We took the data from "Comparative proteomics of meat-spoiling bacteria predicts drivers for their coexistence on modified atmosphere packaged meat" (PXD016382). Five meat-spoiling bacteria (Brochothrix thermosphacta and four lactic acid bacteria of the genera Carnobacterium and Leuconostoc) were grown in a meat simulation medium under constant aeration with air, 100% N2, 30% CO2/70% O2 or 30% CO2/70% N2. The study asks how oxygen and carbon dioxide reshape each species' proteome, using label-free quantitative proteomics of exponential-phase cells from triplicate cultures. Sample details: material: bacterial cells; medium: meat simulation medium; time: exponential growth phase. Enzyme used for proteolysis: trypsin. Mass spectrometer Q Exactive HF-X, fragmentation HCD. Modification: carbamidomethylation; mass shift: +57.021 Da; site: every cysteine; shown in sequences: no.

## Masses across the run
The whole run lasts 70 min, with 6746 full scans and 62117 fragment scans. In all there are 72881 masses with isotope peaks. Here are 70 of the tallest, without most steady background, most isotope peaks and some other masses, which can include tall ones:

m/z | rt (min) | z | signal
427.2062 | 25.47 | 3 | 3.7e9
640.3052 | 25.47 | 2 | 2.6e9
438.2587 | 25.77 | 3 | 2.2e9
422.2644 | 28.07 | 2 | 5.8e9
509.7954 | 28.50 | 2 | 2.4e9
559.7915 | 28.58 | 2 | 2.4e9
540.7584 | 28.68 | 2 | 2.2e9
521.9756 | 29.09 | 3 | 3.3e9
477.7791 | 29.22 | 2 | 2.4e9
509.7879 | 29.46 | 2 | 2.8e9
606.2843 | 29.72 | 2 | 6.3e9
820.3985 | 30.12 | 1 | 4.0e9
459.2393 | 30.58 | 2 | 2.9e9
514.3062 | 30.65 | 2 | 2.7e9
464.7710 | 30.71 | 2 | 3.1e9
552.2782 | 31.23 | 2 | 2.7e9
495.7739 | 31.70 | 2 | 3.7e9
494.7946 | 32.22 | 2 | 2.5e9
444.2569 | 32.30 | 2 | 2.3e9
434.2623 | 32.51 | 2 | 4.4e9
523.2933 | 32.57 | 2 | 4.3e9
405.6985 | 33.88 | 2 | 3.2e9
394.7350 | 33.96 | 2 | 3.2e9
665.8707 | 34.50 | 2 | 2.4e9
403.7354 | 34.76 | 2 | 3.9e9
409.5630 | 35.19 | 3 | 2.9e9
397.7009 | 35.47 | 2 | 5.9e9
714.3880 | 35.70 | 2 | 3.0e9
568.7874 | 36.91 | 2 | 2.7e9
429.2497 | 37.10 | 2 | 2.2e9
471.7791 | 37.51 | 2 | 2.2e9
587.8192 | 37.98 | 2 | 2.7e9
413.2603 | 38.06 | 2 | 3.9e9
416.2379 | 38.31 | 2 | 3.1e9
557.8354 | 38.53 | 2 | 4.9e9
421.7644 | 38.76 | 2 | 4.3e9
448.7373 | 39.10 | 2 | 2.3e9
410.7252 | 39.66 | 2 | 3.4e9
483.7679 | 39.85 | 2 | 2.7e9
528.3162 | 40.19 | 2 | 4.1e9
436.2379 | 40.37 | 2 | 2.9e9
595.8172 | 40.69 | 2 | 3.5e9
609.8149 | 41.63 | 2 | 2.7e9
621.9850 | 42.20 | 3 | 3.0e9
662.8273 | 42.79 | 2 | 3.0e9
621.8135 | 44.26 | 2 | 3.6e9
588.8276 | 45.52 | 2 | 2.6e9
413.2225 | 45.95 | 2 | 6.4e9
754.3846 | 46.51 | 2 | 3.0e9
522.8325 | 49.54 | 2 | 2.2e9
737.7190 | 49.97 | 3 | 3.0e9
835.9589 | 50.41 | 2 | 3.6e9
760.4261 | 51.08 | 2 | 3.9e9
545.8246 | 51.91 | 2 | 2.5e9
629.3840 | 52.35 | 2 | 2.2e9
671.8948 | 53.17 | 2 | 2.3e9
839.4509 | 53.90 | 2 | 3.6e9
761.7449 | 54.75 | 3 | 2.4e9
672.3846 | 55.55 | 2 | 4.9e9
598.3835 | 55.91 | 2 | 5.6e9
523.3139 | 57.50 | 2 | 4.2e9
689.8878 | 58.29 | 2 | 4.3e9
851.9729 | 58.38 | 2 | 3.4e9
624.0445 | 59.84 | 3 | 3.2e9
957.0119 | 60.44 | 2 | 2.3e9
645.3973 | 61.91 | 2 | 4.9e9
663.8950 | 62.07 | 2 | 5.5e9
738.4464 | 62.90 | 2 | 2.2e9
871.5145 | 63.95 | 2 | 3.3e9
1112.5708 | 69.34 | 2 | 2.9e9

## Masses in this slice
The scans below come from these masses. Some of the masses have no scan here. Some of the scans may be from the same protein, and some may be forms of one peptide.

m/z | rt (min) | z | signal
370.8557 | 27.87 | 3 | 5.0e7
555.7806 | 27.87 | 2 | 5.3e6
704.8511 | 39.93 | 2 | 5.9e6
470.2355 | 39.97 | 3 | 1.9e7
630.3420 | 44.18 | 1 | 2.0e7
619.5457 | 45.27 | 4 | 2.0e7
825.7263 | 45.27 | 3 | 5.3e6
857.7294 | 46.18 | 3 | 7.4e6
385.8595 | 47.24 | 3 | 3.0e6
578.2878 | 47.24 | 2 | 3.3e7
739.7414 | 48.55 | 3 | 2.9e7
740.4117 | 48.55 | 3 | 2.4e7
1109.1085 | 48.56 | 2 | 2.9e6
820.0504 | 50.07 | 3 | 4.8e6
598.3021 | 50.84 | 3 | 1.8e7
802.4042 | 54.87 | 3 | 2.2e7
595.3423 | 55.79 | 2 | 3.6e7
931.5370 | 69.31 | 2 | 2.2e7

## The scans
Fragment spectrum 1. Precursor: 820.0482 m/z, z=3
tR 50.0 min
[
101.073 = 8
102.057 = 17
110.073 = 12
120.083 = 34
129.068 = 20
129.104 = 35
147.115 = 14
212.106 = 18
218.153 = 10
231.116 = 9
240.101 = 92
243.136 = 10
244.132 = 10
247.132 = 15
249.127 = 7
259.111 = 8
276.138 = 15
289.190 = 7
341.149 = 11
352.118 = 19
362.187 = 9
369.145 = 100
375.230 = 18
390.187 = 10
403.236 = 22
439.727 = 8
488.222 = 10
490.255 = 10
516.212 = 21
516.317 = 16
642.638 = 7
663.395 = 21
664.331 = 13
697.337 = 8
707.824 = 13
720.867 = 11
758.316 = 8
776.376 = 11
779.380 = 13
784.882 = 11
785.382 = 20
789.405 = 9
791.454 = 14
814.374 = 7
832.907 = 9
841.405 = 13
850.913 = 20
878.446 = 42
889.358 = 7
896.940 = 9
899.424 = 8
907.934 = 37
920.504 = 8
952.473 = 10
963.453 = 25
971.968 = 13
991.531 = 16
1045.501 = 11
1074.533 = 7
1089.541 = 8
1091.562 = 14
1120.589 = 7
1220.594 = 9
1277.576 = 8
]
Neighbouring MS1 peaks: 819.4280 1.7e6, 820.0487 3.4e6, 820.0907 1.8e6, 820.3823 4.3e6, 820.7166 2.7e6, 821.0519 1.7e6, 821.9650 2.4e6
Labelled peaks: 247.132 is y2 +LD, 375.230 is y3 +K, 490.255 is y4 +D, 789.405 is y7 +GEI, 952.473 is y8 +Y, 1089.541 is y9 +H, 664.331 is y11 2+ +TH, 720.867 is y12 2+ +L, 785.382 is y13 2+ +E, 850.913 is y14 2+ +M, 907.934 is y15 2+ +N, 971.968 is y16 2+ +Q, 1045.501 is y17 2+ +F, 697.337 is y17 3+, 240.101 is b2 +[Gln->pyro-Glu]-QQ, 369.145 is b3 +E, 516.212 is b4 +F, 758.316 is b6 +QN, 889.358 is b7 +M, 776.376 is y13-H2O 2+, 899.424 is y15-NH3 2+, 963.453 is y16-NH3 2+, 352.118 is b3-NH3, 212.106 is a2, 341.149 is a3, 488.222 is a4, 814.374 is precursor-NH3 3+, 243.136 is internal EL, 244.132 is internal DK, 276.138 is internal FQ, 101.073 is immonium Q, 102.057 is immonium E, 110.073 is immonium H, 120.083 is immonium F
Best match: [Gln->pyro-Glu]-QQEFQNMELTHHYGEIDKLD 99%

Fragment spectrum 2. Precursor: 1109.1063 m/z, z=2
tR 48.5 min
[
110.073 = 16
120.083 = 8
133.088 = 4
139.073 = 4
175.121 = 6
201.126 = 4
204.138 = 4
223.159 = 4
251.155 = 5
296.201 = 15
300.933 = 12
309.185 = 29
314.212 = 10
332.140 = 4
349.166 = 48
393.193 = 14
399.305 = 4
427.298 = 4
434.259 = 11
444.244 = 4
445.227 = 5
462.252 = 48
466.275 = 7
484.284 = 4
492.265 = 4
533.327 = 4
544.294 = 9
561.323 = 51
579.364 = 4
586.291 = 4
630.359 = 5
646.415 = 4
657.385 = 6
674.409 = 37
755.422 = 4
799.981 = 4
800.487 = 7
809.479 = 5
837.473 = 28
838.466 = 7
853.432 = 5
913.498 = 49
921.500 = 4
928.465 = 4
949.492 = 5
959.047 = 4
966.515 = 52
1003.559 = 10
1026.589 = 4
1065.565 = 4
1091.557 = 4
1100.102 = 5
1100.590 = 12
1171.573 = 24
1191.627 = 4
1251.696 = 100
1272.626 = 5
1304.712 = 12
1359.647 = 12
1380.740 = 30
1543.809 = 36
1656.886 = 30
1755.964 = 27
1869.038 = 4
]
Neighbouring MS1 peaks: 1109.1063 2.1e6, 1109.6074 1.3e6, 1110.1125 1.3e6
Labelled peaks: 175.121 is y1 +R, 913.498 is y9, 1026.589 is y10 +I, 1251.696 is y12 +PQ, 1380.740 is y13 +E, 1543.809 is y14 +Y, 1656.886 is y15 +L, 1755.964 is y16 +V, 1869.038 is y17 +I, 1003.559 is y18 2+ +H, 349.166 is b3 +PNH, 462.252 is b4 +I, 561.323 is b5 +V, 674.409 is b6 +L, 837.473 is b7 +Y, 966.515 is b8 +E, 1191.627 is b10 +PQ, 1304.712 is b11 +I, 332.140 is b3-NH3, 444.244 is b4-H2O, 445.227 is b4-NH3, 544.294 is b5-NH3, 657.385 is b6-NH3, 949.492 is b8-NH3, 434.259 is a4, 533.327 is a5, 646.415 is a6, 809.479 is a7, 1100.102 is precursor-H2O 2+, 1100.590 is precursor-NH3 2+, 223.159 is internal HI-CO, 251.155 is internal HI, 110.073 is immonium H
Best match: PNHIVLYEPQIPANTGNIAR 98%

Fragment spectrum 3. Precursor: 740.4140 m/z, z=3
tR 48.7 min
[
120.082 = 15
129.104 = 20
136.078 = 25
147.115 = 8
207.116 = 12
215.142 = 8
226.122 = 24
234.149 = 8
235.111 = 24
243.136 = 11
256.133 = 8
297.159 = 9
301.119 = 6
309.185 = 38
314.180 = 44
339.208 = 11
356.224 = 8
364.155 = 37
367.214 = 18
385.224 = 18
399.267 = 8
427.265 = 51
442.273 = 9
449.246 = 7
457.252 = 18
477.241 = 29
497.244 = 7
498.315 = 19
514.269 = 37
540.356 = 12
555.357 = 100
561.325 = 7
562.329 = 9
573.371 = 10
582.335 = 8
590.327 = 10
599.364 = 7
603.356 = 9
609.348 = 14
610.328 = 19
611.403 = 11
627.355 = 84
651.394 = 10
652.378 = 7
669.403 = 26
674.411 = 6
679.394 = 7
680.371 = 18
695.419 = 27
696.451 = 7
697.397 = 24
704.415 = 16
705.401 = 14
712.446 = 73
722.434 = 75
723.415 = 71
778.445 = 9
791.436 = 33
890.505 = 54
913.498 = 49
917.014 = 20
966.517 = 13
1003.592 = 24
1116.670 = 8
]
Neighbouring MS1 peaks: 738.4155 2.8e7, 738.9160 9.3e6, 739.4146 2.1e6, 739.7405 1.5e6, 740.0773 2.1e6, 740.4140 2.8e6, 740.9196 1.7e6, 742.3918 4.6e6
Labelled peaks: 913.498 is y9, 457.252 is y9 2+, 561.325 is b5, 674.411 is b6 +L, 966.517 is b8 +YE, 136.078 is immonium Y, 562.329 is b5 isotope
Best match: PNHIVLYEPQIPANTGNIAR isolated at M+2 45%

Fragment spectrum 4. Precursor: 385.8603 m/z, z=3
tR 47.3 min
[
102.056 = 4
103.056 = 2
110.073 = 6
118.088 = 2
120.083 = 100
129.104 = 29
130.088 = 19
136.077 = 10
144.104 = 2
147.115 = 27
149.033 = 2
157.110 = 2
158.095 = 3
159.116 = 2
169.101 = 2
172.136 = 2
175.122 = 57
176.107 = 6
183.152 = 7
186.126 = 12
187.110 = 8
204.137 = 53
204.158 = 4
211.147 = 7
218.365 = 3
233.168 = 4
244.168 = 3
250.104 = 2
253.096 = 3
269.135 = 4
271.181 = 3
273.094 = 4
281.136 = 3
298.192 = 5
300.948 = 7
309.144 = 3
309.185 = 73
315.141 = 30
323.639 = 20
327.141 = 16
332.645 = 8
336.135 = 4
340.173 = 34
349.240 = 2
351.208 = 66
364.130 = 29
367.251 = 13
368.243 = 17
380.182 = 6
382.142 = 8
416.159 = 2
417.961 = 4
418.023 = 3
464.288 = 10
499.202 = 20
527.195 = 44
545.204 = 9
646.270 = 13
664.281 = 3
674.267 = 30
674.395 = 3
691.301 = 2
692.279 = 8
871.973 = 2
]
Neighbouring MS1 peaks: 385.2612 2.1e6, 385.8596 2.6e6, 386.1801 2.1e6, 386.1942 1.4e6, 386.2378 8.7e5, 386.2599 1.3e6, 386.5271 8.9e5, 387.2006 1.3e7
Labelled peaks: 147.115 is y1 +K, 204.137 is y2 +G, 351.208 is y3 +F, 176.107 is y3 2+, 464.288 is y4 +I, 382.142 is b3 +EDH, 545.204 is b4 +Y, 692.279 is b5 +F, 129.104 is y1-H2O, 130.088 is y1-NH3, 186.126 is y2-H2O, 187.110 is y2-NH3, 364.130 is b3-H2O, 527.195 is b4-H2O, 674.267 is b5-H2O, 102.056 is a1, 664.281 is a5, 380.182 is precursor-NH3 3+, 253.096 is internal DH, 416.159 is internal DHY, 110.073 is immonium H, 120.083 is immonium F, 136.077 is immonium Y
Best match: EDHYFIFGK 99%

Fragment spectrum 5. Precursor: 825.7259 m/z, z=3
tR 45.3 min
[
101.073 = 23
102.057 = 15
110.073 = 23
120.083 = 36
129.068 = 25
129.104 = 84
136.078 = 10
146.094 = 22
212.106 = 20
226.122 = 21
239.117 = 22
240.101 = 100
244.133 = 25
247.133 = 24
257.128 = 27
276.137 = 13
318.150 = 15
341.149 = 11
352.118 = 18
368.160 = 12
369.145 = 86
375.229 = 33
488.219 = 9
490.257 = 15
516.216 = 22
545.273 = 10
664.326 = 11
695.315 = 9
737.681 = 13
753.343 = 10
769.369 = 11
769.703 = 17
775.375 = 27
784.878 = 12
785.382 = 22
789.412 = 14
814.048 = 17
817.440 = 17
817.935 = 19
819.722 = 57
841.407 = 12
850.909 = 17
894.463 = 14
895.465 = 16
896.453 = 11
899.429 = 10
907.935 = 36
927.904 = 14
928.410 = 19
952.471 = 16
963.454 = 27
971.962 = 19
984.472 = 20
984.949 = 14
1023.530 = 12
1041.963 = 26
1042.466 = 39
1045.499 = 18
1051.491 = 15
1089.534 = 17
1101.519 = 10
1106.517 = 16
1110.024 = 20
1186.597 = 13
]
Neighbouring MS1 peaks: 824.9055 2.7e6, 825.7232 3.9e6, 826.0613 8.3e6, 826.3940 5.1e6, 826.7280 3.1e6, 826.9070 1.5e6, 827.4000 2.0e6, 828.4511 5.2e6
Against scan 1, this peptide measures about 17.03 Da heavier. The peaks in common include that scan's y8, y9, y11 2+, y13 2+, y14 2+, y15 2+, y16 2+ and y17 2+. Shifted by that mass: scan 1's b2 to 257.128.
Labelled peaks: 247.133 is y2 +LD, 375.229 is y3 +K, 490.257 is y4 +D, 789.412 is y7 +GEI, 952.471 is y8 +Y, 1089.534 is y9 +H, 545.273 is y9 2+, 664.326 is y11 2+ +TH, 785.382 is y13 2+ +EL, 850.909 is y14 2+ +M, 907.935 is y15 2+ +N, 971.962 is y16 2+ +Q, 1045.499 is y17 2+ +F, 1110.024 is y18 2+ +E, 257.128 is b2 +QQ, 899.429 is y15-NH3 2+, 963.454 is y16-NH3 2+, 1101.519 is y18-NH3 2+, 239.117 is b2-H2O, 240.101 is b2-NH3, 368.160 is b3-H2O, 369.145 is b3-NH3, 516.216 is b4-NH3, 753.343 is b12-H2O 2+, 927.904 is b15-H2O 2+, 928.410 is b15-NH3 2+, 984.949 is b16-NH3 2+, 1041.963 is b17-H2O 2+, 1042.466 is b17-NH3 2+, 1106.517 is b18-NH3 2+, 101.073 is a1, 819.722 is precursor-H2O 3+, 244.133 is internal DK, 276.137 is internal FQ, 102.057 is immonium E, 110.073 is immonium H, 120.083 is immonium F, 136.078 is immonium Y
Best match: QQEFQNMELTHHYGEIDKLD 99%

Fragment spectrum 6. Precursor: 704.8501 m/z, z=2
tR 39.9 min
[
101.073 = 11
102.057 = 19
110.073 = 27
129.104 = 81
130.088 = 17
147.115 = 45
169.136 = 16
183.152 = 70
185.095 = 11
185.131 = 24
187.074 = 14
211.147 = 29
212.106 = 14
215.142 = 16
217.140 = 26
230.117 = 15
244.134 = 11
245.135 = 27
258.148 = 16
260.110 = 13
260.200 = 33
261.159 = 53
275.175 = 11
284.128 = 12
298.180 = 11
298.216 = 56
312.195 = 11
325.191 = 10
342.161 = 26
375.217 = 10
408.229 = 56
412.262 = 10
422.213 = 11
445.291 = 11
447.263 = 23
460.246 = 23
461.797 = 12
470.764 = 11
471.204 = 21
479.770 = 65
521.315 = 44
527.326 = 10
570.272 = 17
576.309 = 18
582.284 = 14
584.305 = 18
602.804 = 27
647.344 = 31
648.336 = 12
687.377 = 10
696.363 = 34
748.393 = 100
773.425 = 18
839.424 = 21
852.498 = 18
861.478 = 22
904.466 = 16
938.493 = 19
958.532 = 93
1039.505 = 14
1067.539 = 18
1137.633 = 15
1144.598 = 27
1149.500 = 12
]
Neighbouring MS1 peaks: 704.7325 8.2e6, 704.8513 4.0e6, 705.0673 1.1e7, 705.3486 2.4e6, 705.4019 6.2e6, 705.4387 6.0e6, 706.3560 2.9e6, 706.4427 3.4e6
Labelled peaks: 147.115 is y1 +K, 260.200 is y2 +L, 839.424 is y7, 938.493 is y8 +V, 1067.539 is y9 +E, 602.804 is y10 2+ +H, 342.161 is b3 +FGH, 471.204 is b4 +E, 570.272 is b5 +V, 1149.500 is b10, 129.104 is y1-H2O, 130.088 is y1-NH3, 102.057 is immonium E, 110.073 is immonium H
Best match: FGHEVYSDVDLK 99%

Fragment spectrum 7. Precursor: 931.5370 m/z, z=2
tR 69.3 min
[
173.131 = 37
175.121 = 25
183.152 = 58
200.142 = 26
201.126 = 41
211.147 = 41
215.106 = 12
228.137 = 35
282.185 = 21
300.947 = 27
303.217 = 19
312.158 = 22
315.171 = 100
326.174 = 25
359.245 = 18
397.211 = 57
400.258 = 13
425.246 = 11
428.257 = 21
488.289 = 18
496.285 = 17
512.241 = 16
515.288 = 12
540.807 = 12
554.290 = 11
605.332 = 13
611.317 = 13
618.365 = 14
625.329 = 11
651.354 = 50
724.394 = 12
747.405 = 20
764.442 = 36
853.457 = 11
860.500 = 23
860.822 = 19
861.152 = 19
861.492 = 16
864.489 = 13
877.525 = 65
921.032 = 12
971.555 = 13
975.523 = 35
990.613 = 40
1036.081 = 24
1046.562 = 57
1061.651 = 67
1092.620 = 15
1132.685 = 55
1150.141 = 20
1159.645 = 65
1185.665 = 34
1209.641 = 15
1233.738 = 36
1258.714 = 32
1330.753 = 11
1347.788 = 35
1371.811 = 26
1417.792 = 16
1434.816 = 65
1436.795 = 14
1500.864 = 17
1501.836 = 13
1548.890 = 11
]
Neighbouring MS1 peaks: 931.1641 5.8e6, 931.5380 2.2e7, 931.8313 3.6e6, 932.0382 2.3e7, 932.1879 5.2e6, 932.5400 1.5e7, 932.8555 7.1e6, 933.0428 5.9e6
Labelled peaks: 175.121 is y1 +R, 359.245 is y3 +AL, 488.289 is y4 +E, 651.354 is y5 +Y, 764.442 is y6 +I, 877.525 is y7 +L, 990.613 is y8 +I, 1061.651 is y9 +A, 1132.685 is y10 +A, 1233.738 is y11 +T, 1347.788 is y12 +N, 1434.816 is y13 +S, 201.126 is b2 +SL, 315.171 is b3 +N, 428.257 is b4 +L, 515.288 is b5 +S, 860.500 is y7-NH3, 1330.753 is y12-NH3, 1417.792 is y13-NH3, 611.317 is b6-H2O, 173.131 is a2, 400.258 is a4, 200.142 is internal LN-CO, 228.137 is internal LN
Best match: SLNLSNTAAILIYEALR 99%

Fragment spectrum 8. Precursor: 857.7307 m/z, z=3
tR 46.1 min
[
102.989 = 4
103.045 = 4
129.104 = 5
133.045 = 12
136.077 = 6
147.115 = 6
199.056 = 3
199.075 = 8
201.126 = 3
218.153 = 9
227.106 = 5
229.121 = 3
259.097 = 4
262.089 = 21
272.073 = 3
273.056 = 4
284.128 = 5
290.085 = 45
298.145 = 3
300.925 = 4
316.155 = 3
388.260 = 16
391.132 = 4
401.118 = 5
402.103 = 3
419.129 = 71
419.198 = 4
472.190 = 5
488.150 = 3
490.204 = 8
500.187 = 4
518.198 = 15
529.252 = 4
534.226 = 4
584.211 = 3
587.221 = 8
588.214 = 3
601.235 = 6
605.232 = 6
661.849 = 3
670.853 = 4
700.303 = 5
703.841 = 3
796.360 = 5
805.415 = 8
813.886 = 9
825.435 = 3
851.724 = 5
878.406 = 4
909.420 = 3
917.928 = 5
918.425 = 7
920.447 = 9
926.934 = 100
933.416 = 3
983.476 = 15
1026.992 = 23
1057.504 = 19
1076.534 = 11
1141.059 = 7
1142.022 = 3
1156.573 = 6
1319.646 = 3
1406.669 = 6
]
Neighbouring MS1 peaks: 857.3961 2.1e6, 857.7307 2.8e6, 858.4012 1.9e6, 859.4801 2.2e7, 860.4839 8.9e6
Labelled peaks: none made
Best match: no peptide assigned

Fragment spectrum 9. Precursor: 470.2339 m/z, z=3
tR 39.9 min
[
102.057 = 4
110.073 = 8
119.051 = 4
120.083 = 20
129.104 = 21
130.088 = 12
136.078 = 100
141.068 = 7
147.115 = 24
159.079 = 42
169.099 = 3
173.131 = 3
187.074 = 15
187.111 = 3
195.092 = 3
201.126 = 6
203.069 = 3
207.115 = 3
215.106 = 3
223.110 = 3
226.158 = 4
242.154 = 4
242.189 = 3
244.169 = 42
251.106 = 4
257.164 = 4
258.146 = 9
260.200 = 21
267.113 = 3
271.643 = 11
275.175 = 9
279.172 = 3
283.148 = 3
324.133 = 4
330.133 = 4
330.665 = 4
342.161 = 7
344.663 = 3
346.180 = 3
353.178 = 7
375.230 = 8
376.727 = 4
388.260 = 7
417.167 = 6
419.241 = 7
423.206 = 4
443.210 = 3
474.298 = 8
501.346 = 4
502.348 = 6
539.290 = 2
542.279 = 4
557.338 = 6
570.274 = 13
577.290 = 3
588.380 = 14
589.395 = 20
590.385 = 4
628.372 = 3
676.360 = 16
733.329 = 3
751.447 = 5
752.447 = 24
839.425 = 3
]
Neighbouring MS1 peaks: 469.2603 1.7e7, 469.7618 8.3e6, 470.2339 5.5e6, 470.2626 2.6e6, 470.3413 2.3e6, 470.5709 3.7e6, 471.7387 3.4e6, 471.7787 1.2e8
The same neutral mass as scan 6, in a different charge state and at about the same time. The peaks in common include that scan's b3, b5, y1, y2 and y7.
Labelled peaks: 147.115 is y1 +K, 260.200 is y2 +L, 375.230 is y3 +D, 474.298 is y4 +V, 676.360 is y6 +SD, 839.425 is y7 +Y, 342.161 is b3 +FGH, 570.274 is b5 +EV, 129.104 is y1-H2O, 130.088 is y1-NH3, 242.189 is y2-H2O, 542.279 is a5, 324.133 is internal GHE, 330.133 is internal DVD, 417.167 is internal SDVD, 423.206 is internal GHEV, 102.057 is immonium E, 110.073 is immonium H, 120.083 is immonium F, 136.078 is immonium Y
Best match: FGHEVYSDVDLK 90%

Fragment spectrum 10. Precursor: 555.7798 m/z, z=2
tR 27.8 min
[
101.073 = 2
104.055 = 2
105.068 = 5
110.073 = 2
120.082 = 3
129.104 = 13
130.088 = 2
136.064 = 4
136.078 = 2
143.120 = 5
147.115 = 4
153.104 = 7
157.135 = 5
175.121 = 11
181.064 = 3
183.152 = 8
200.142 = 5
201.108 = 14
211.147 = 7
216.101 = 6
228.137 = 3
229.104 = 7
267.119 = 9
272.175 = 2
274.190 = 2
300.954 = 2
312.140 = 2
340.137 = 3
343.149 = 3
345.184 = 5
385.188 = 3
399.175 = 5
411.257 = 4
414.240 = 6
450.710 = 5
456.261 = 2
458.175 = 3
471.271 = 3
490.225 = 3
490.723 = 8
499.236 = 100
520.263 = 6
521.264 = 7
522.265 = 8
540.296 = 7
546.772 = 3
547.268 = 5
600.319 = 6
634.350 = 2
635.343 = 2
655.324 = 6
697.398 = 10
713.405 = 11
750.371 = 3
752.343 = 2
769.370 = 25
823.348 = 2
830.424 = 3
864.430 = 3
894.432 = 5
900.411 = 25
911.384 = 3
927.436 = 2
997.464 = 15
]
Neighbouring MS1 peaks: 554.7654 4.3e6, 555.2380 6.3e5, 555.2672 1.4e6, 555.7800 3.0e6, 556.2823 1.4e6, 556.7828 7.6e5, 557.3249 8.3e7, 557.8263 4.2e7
Labelled peaks: 175.121 is y1 +R, 274.190 is y2 +V, 411.257 is y3 +H, 540.296 is y4 +E, 655.324 is y5 +D, 769.370 is y6 +N, 385.188 is y6 2+, 900.411 is y7 +M, 450.710 is y7 2+, 997.464 is y8 +P, 499.236 is y8 2+, 211.147 is b2 +IP, 752.343 is y6-NH3, 490.723 is y8-NH3 2+, 183.152 is a2, 546.772 is precursor-H2O 2+, 547.268 is precursor-NH3 2+, 201.108 is internal PM-CO, 229.104 is internal PM, 343.149 is internal PMN, 458.175 is internal PMND, 104.055 is immonium M, 110.073 is immonium H
Best match: IPMNDEHVR 99%

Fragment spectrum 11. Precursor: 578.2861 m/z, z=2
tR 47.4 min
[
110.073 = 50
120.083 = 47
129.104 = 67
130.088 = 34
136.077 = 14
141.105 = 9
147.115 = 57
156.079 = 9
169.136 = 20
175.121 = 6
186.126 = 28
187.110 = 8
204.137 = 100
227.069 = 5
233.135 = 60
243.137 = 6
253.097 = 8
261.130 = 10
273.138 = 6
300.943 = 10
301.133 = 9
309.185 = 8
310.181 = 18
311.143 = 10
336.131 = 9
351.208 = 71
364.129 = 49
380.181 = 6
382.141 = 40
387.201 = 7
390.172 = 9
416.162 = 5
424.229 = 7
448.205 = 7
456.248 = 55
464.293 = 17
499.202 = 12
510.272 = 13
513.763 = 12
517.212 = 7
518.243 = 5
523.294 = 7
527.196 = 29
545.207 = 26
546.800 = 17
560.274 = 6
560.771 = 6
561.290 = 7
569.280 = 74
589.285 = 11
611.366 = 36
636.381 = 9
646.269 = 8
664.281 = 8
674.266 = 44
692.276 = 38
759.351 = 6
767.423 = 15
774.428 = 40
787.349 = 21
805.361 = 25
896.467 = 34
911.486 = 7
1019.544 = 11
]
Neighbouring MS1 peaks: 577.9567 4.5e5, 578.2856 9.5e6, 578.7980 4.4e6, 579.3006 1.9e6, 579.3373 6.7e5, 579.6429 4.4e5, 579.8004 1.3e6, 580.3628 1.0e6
Same neutral mass as scan 4, at another charge and at about the same time. Recurring here: that scan's b3, b4, b5, y1, y2, y3 and y4.
Labelled peaks: 147.115 is y1 +K, 204.137 is y2 +G, 351.208 is y3 +F, 464.293 is y4 +I, 611.366 is y5 +F, 774.428 is y6 +Y, 911.486 is y7 +H, 456.248 is y7 2+, 513.763 is y8 2+ +D, 382.141 is b3 +EDH, 545.207 is b4 +Y, 692.276 is b5 +F, 805.361 is b6 +I, 129.104 is y1-H2O, 130.088 is y1-NH3, 186.126 is y2-H2O, 187.110 is y2-NH3, 227.069 is b2-H2O, 364.129 is b3-H2O, 527.196 is b4-H2O, 674.266 is b5-H2O, 787.349 is b6-H2O, 517.212 is a4, 664.281 is a5, 569.280 is precursor-H2O 2+, 253.097 is internal DH, 273.138 is internal HY-CO, 301.133 is internal HY, 311.143 is internal YF, 416.162 is internal DHY, 424.229 is internal YFI, 448.205 is internal HYF, 561.290 is internal HYFI, 110.073 is immonium H, 120.083 is immonium F, 136.077 is immonium Y
Best match: EDHYFIFGK 99%

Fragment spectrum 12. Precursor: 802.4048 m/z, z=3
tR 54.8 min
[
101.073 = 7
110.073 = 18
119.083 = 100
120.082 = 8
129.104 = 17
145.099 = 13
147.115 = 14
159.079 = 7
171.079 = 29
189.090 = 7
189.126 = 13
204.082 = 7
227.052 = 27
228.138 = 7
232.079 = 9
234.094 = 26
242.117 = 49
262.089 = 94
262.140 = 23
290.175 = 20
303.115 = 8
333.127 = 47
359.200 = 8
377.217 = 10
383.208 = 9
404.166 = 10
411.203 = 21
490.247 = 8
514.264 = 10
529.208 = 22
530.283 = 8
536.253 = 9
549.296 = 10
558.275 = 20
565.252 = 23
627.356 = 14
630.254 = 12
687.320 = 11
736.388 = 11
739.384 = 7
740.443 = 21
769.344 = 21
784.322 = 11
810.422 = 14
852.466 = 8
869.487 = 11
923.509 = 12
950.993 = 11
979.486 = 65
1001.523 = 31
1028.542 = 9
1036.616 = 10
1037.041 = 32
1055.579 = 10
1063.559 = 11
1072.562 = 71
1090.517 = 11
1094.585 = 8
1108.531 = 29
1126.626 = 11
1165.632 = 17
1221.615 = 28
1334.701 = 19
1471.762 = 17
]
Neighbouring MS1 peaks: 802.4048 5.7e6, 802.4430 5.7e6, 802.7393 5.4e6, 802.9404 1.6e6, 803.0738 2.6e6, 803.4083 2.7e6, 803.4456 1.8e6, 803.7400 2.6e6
Labelled peaks: 147.115 is y1 +K, 262.140 is y2 +D, 189.090 is y3 2+ +D, 565.252 is y5 +ST, 769.344 is y7 +GF, 979.486 is y9 +PL, 490.247 is y9 2+, 1108.531 is y10 +E, 1221.615 is y11 +I, 1334.701 is y12 +L, 1471.762 is y13 +H, 736.388 is y13 2+, 950.993 is y17 2+, 1001.523 is y18 2+ +T, 1037.041 is y19 2+ +A, 1072.562 is y20 2+ +A, 262.089 is b2 +TC, 333.127 is b3 +A, 404.166 is b4 +A, 536.253 is b10 2+, 129.104 is y1-H2O, 1090.517 is y10-H2O, 1063.559 is y20-H2O 2+, 810.422 is b15-NH3 2+, 234.094 is a2, 204.082 is internal CA-CO, 232.079 is internal CA, 303.115 is internal CAA, 110.073 is immonium H, 120.082 is immonium F
Best match: TCAATNTTLHLIEPLGFSTDDK 99%

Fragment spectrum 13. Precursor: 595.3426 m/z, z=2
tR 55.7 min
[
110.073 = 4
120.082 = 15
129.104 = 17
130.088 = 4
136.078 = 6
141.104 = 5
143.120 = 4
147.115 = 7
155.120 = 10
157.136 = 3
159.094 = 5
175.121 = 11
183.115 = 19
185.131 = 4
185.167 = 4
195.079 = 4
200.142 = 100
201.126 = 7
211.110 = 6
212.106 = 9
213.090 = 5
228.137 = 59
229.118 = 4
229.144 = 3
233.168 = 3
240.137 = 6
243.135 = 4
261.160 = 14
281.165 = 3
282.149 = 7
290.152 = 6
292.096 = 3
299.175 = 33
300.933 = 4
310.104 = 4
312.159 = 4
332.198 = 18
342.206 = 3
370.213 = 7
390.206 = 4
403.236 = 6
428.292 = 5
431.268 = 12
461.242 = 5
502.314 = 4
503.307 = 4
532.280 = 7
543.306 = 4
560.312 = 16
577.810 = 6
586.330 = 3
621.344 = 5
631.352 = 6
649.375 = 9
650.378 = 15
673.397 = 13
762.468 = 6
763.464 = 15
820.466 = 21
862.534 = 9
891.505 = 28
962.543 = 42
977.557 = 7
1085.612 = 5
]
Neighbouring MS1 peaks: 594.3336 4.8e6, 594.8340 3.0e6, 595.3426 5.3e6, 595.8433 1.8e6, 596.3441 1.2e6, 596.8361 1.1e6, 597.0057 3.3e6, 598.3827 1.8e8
Labelled peaks: 147.115 is y1 +K, 261.160 is y2 +N, 332.198 is y3 +A, 431.268 is y4 +V, 560.312 is y5 +E, 673.397 is y6 +L, 820.466 is y7 +F, 891.505 is y8 +A, 962.543 is y9 +A, 228.137 is b2 +NL, 299.175 is b3 +A, 370.213 is b4 +A, 129.104 is y1-H2O, 130.088 is y1-NH3, 211.110 is b2-NH3, 281.165 is b3-H2O, 282.149 is b3-NH3, 200.142 is a2, 586.330 is precursor-H2O 2+, 157.136 is internal LA-CO, 185.131 is internal LA, 243.135 is internal LE, 290.152 is internal AAF, 342.206 is internal LEV, 390.206 is internal FLE, 403.236 is internal LAAF, 461.242 is internal AFLE, 120.082 is immonium F
Best match: NLAAFLEVANK 99%

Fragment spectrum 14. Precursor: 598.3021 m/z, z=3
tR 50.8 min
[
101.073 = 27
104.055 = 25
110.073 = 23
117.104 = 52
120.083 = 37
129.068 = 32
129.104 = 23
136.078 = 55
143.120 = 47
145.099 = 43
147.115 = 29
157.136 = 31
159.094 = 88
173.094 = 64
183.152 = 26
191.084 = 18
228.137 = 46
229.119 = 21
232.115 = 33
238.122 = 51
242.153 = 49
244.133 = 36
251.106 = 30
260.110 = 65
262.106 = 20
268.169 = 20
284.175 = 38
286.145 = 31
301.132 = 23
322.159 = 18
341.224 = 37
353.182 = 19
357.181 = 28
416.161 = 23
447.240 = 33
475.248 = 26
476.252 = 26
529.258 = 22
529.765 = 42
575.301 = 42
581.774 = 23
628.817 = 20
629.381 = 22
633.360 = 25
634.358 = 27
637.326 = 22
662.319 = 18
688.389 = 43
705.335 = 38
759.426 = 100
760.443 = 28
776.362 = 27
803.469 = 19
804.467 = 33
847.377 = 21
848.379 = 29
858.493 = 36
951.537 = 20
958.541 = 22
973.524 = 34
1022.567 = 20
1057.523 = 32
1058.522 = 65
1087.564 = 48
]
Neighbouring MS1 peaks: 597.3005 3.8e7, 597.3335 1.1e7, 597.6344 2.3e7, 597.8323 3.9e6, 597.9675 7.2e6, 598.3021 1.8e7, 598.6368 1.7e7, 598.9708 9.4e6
Labelled peaks: 147.115 is y1 +K, 284.175 is y2 +H, 447.240 is y3 +Y, 575.301 is y4 +Q, 688.389 is y5 +I, 759.426 is y6 +A, 858.493 is y7 +V, 973.524 is y8 +D, 1087.564 is y9 +N, 637.326 is y10 2+ +W, 129.068 is b2 +AG, 242.153 is b3 +L, 357.181 is b4 +D, 129.104 is y1-H2O, 628.817 is y10-NH3 2+, 101.073 is a2, 286.145 is internal GLD, 416.161 is internal WND, 110.073 is immonium H, 136.078 is immonium Y, 159.094 is immonium W
Best match: AGLDYWNDVAIQYHK 99%

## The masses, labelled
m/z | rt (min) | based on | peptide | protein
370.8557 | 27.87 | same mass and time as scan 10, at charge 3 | IPMNDEHVR | trmL
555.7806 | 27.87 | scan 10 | IPMNDEHVR | trmL
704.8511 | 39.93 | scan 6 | FGHEVYSDVDLK | trmL
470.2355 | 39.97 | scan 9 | FGHEVYSDVDLK | trmL
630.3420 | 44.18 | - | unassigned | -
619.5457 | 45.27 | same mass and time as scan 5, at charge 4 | QQEFQNMELTHHYGEIDKLD | trmL
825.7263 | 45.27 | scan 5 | QQEFQNMELTHHYGEIDKLD | trmL
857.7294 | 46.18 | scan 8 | unassigned | -
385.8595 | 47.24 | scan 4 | EDHYFIFGK | trmL
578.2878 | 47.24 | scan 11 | EDHYFIFGK | trmL
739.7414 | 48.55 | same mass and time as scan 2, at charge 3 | PNHIVLYEPQIPANTGNIAR | trmL
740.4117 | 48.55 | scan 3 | PNHIVLYEPQIPANTGNIAR isolated at M+2 (only a guess) | trmL, if the peptide is right
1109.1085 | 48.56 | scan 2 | PNHIVLYEPQIPANTGNIAR | trmL
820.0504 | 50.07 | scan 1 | [Gln->pyro-Glu]-QQEFQNMELTHHYGEIDKLD | trmL
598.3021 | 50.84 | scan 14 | AGLDYWNDVAIQYHK | trmL
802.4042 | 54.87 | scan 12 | TCAATNTTLHLIEPLGFSTDDK | trmL
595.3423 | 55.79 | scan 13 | NLAAFLEVANK | trmL
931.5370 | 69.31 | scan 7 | SLNLSNTAAILIYEALR | trmL

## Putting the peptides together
- Scans 1, 2, 4, 5, 6, 7, 9, 10, 11, 12, 13 and 14: 9 peptides of Putative tRNA (cytidine(34)-2'-O)-methyltransferase (trmL, A0A4R9CJE0). These scans cover residues 2-43, 48-73, 82-93, 97-105 and 125-170 of its 170 residues. Scan 3 may belong here too.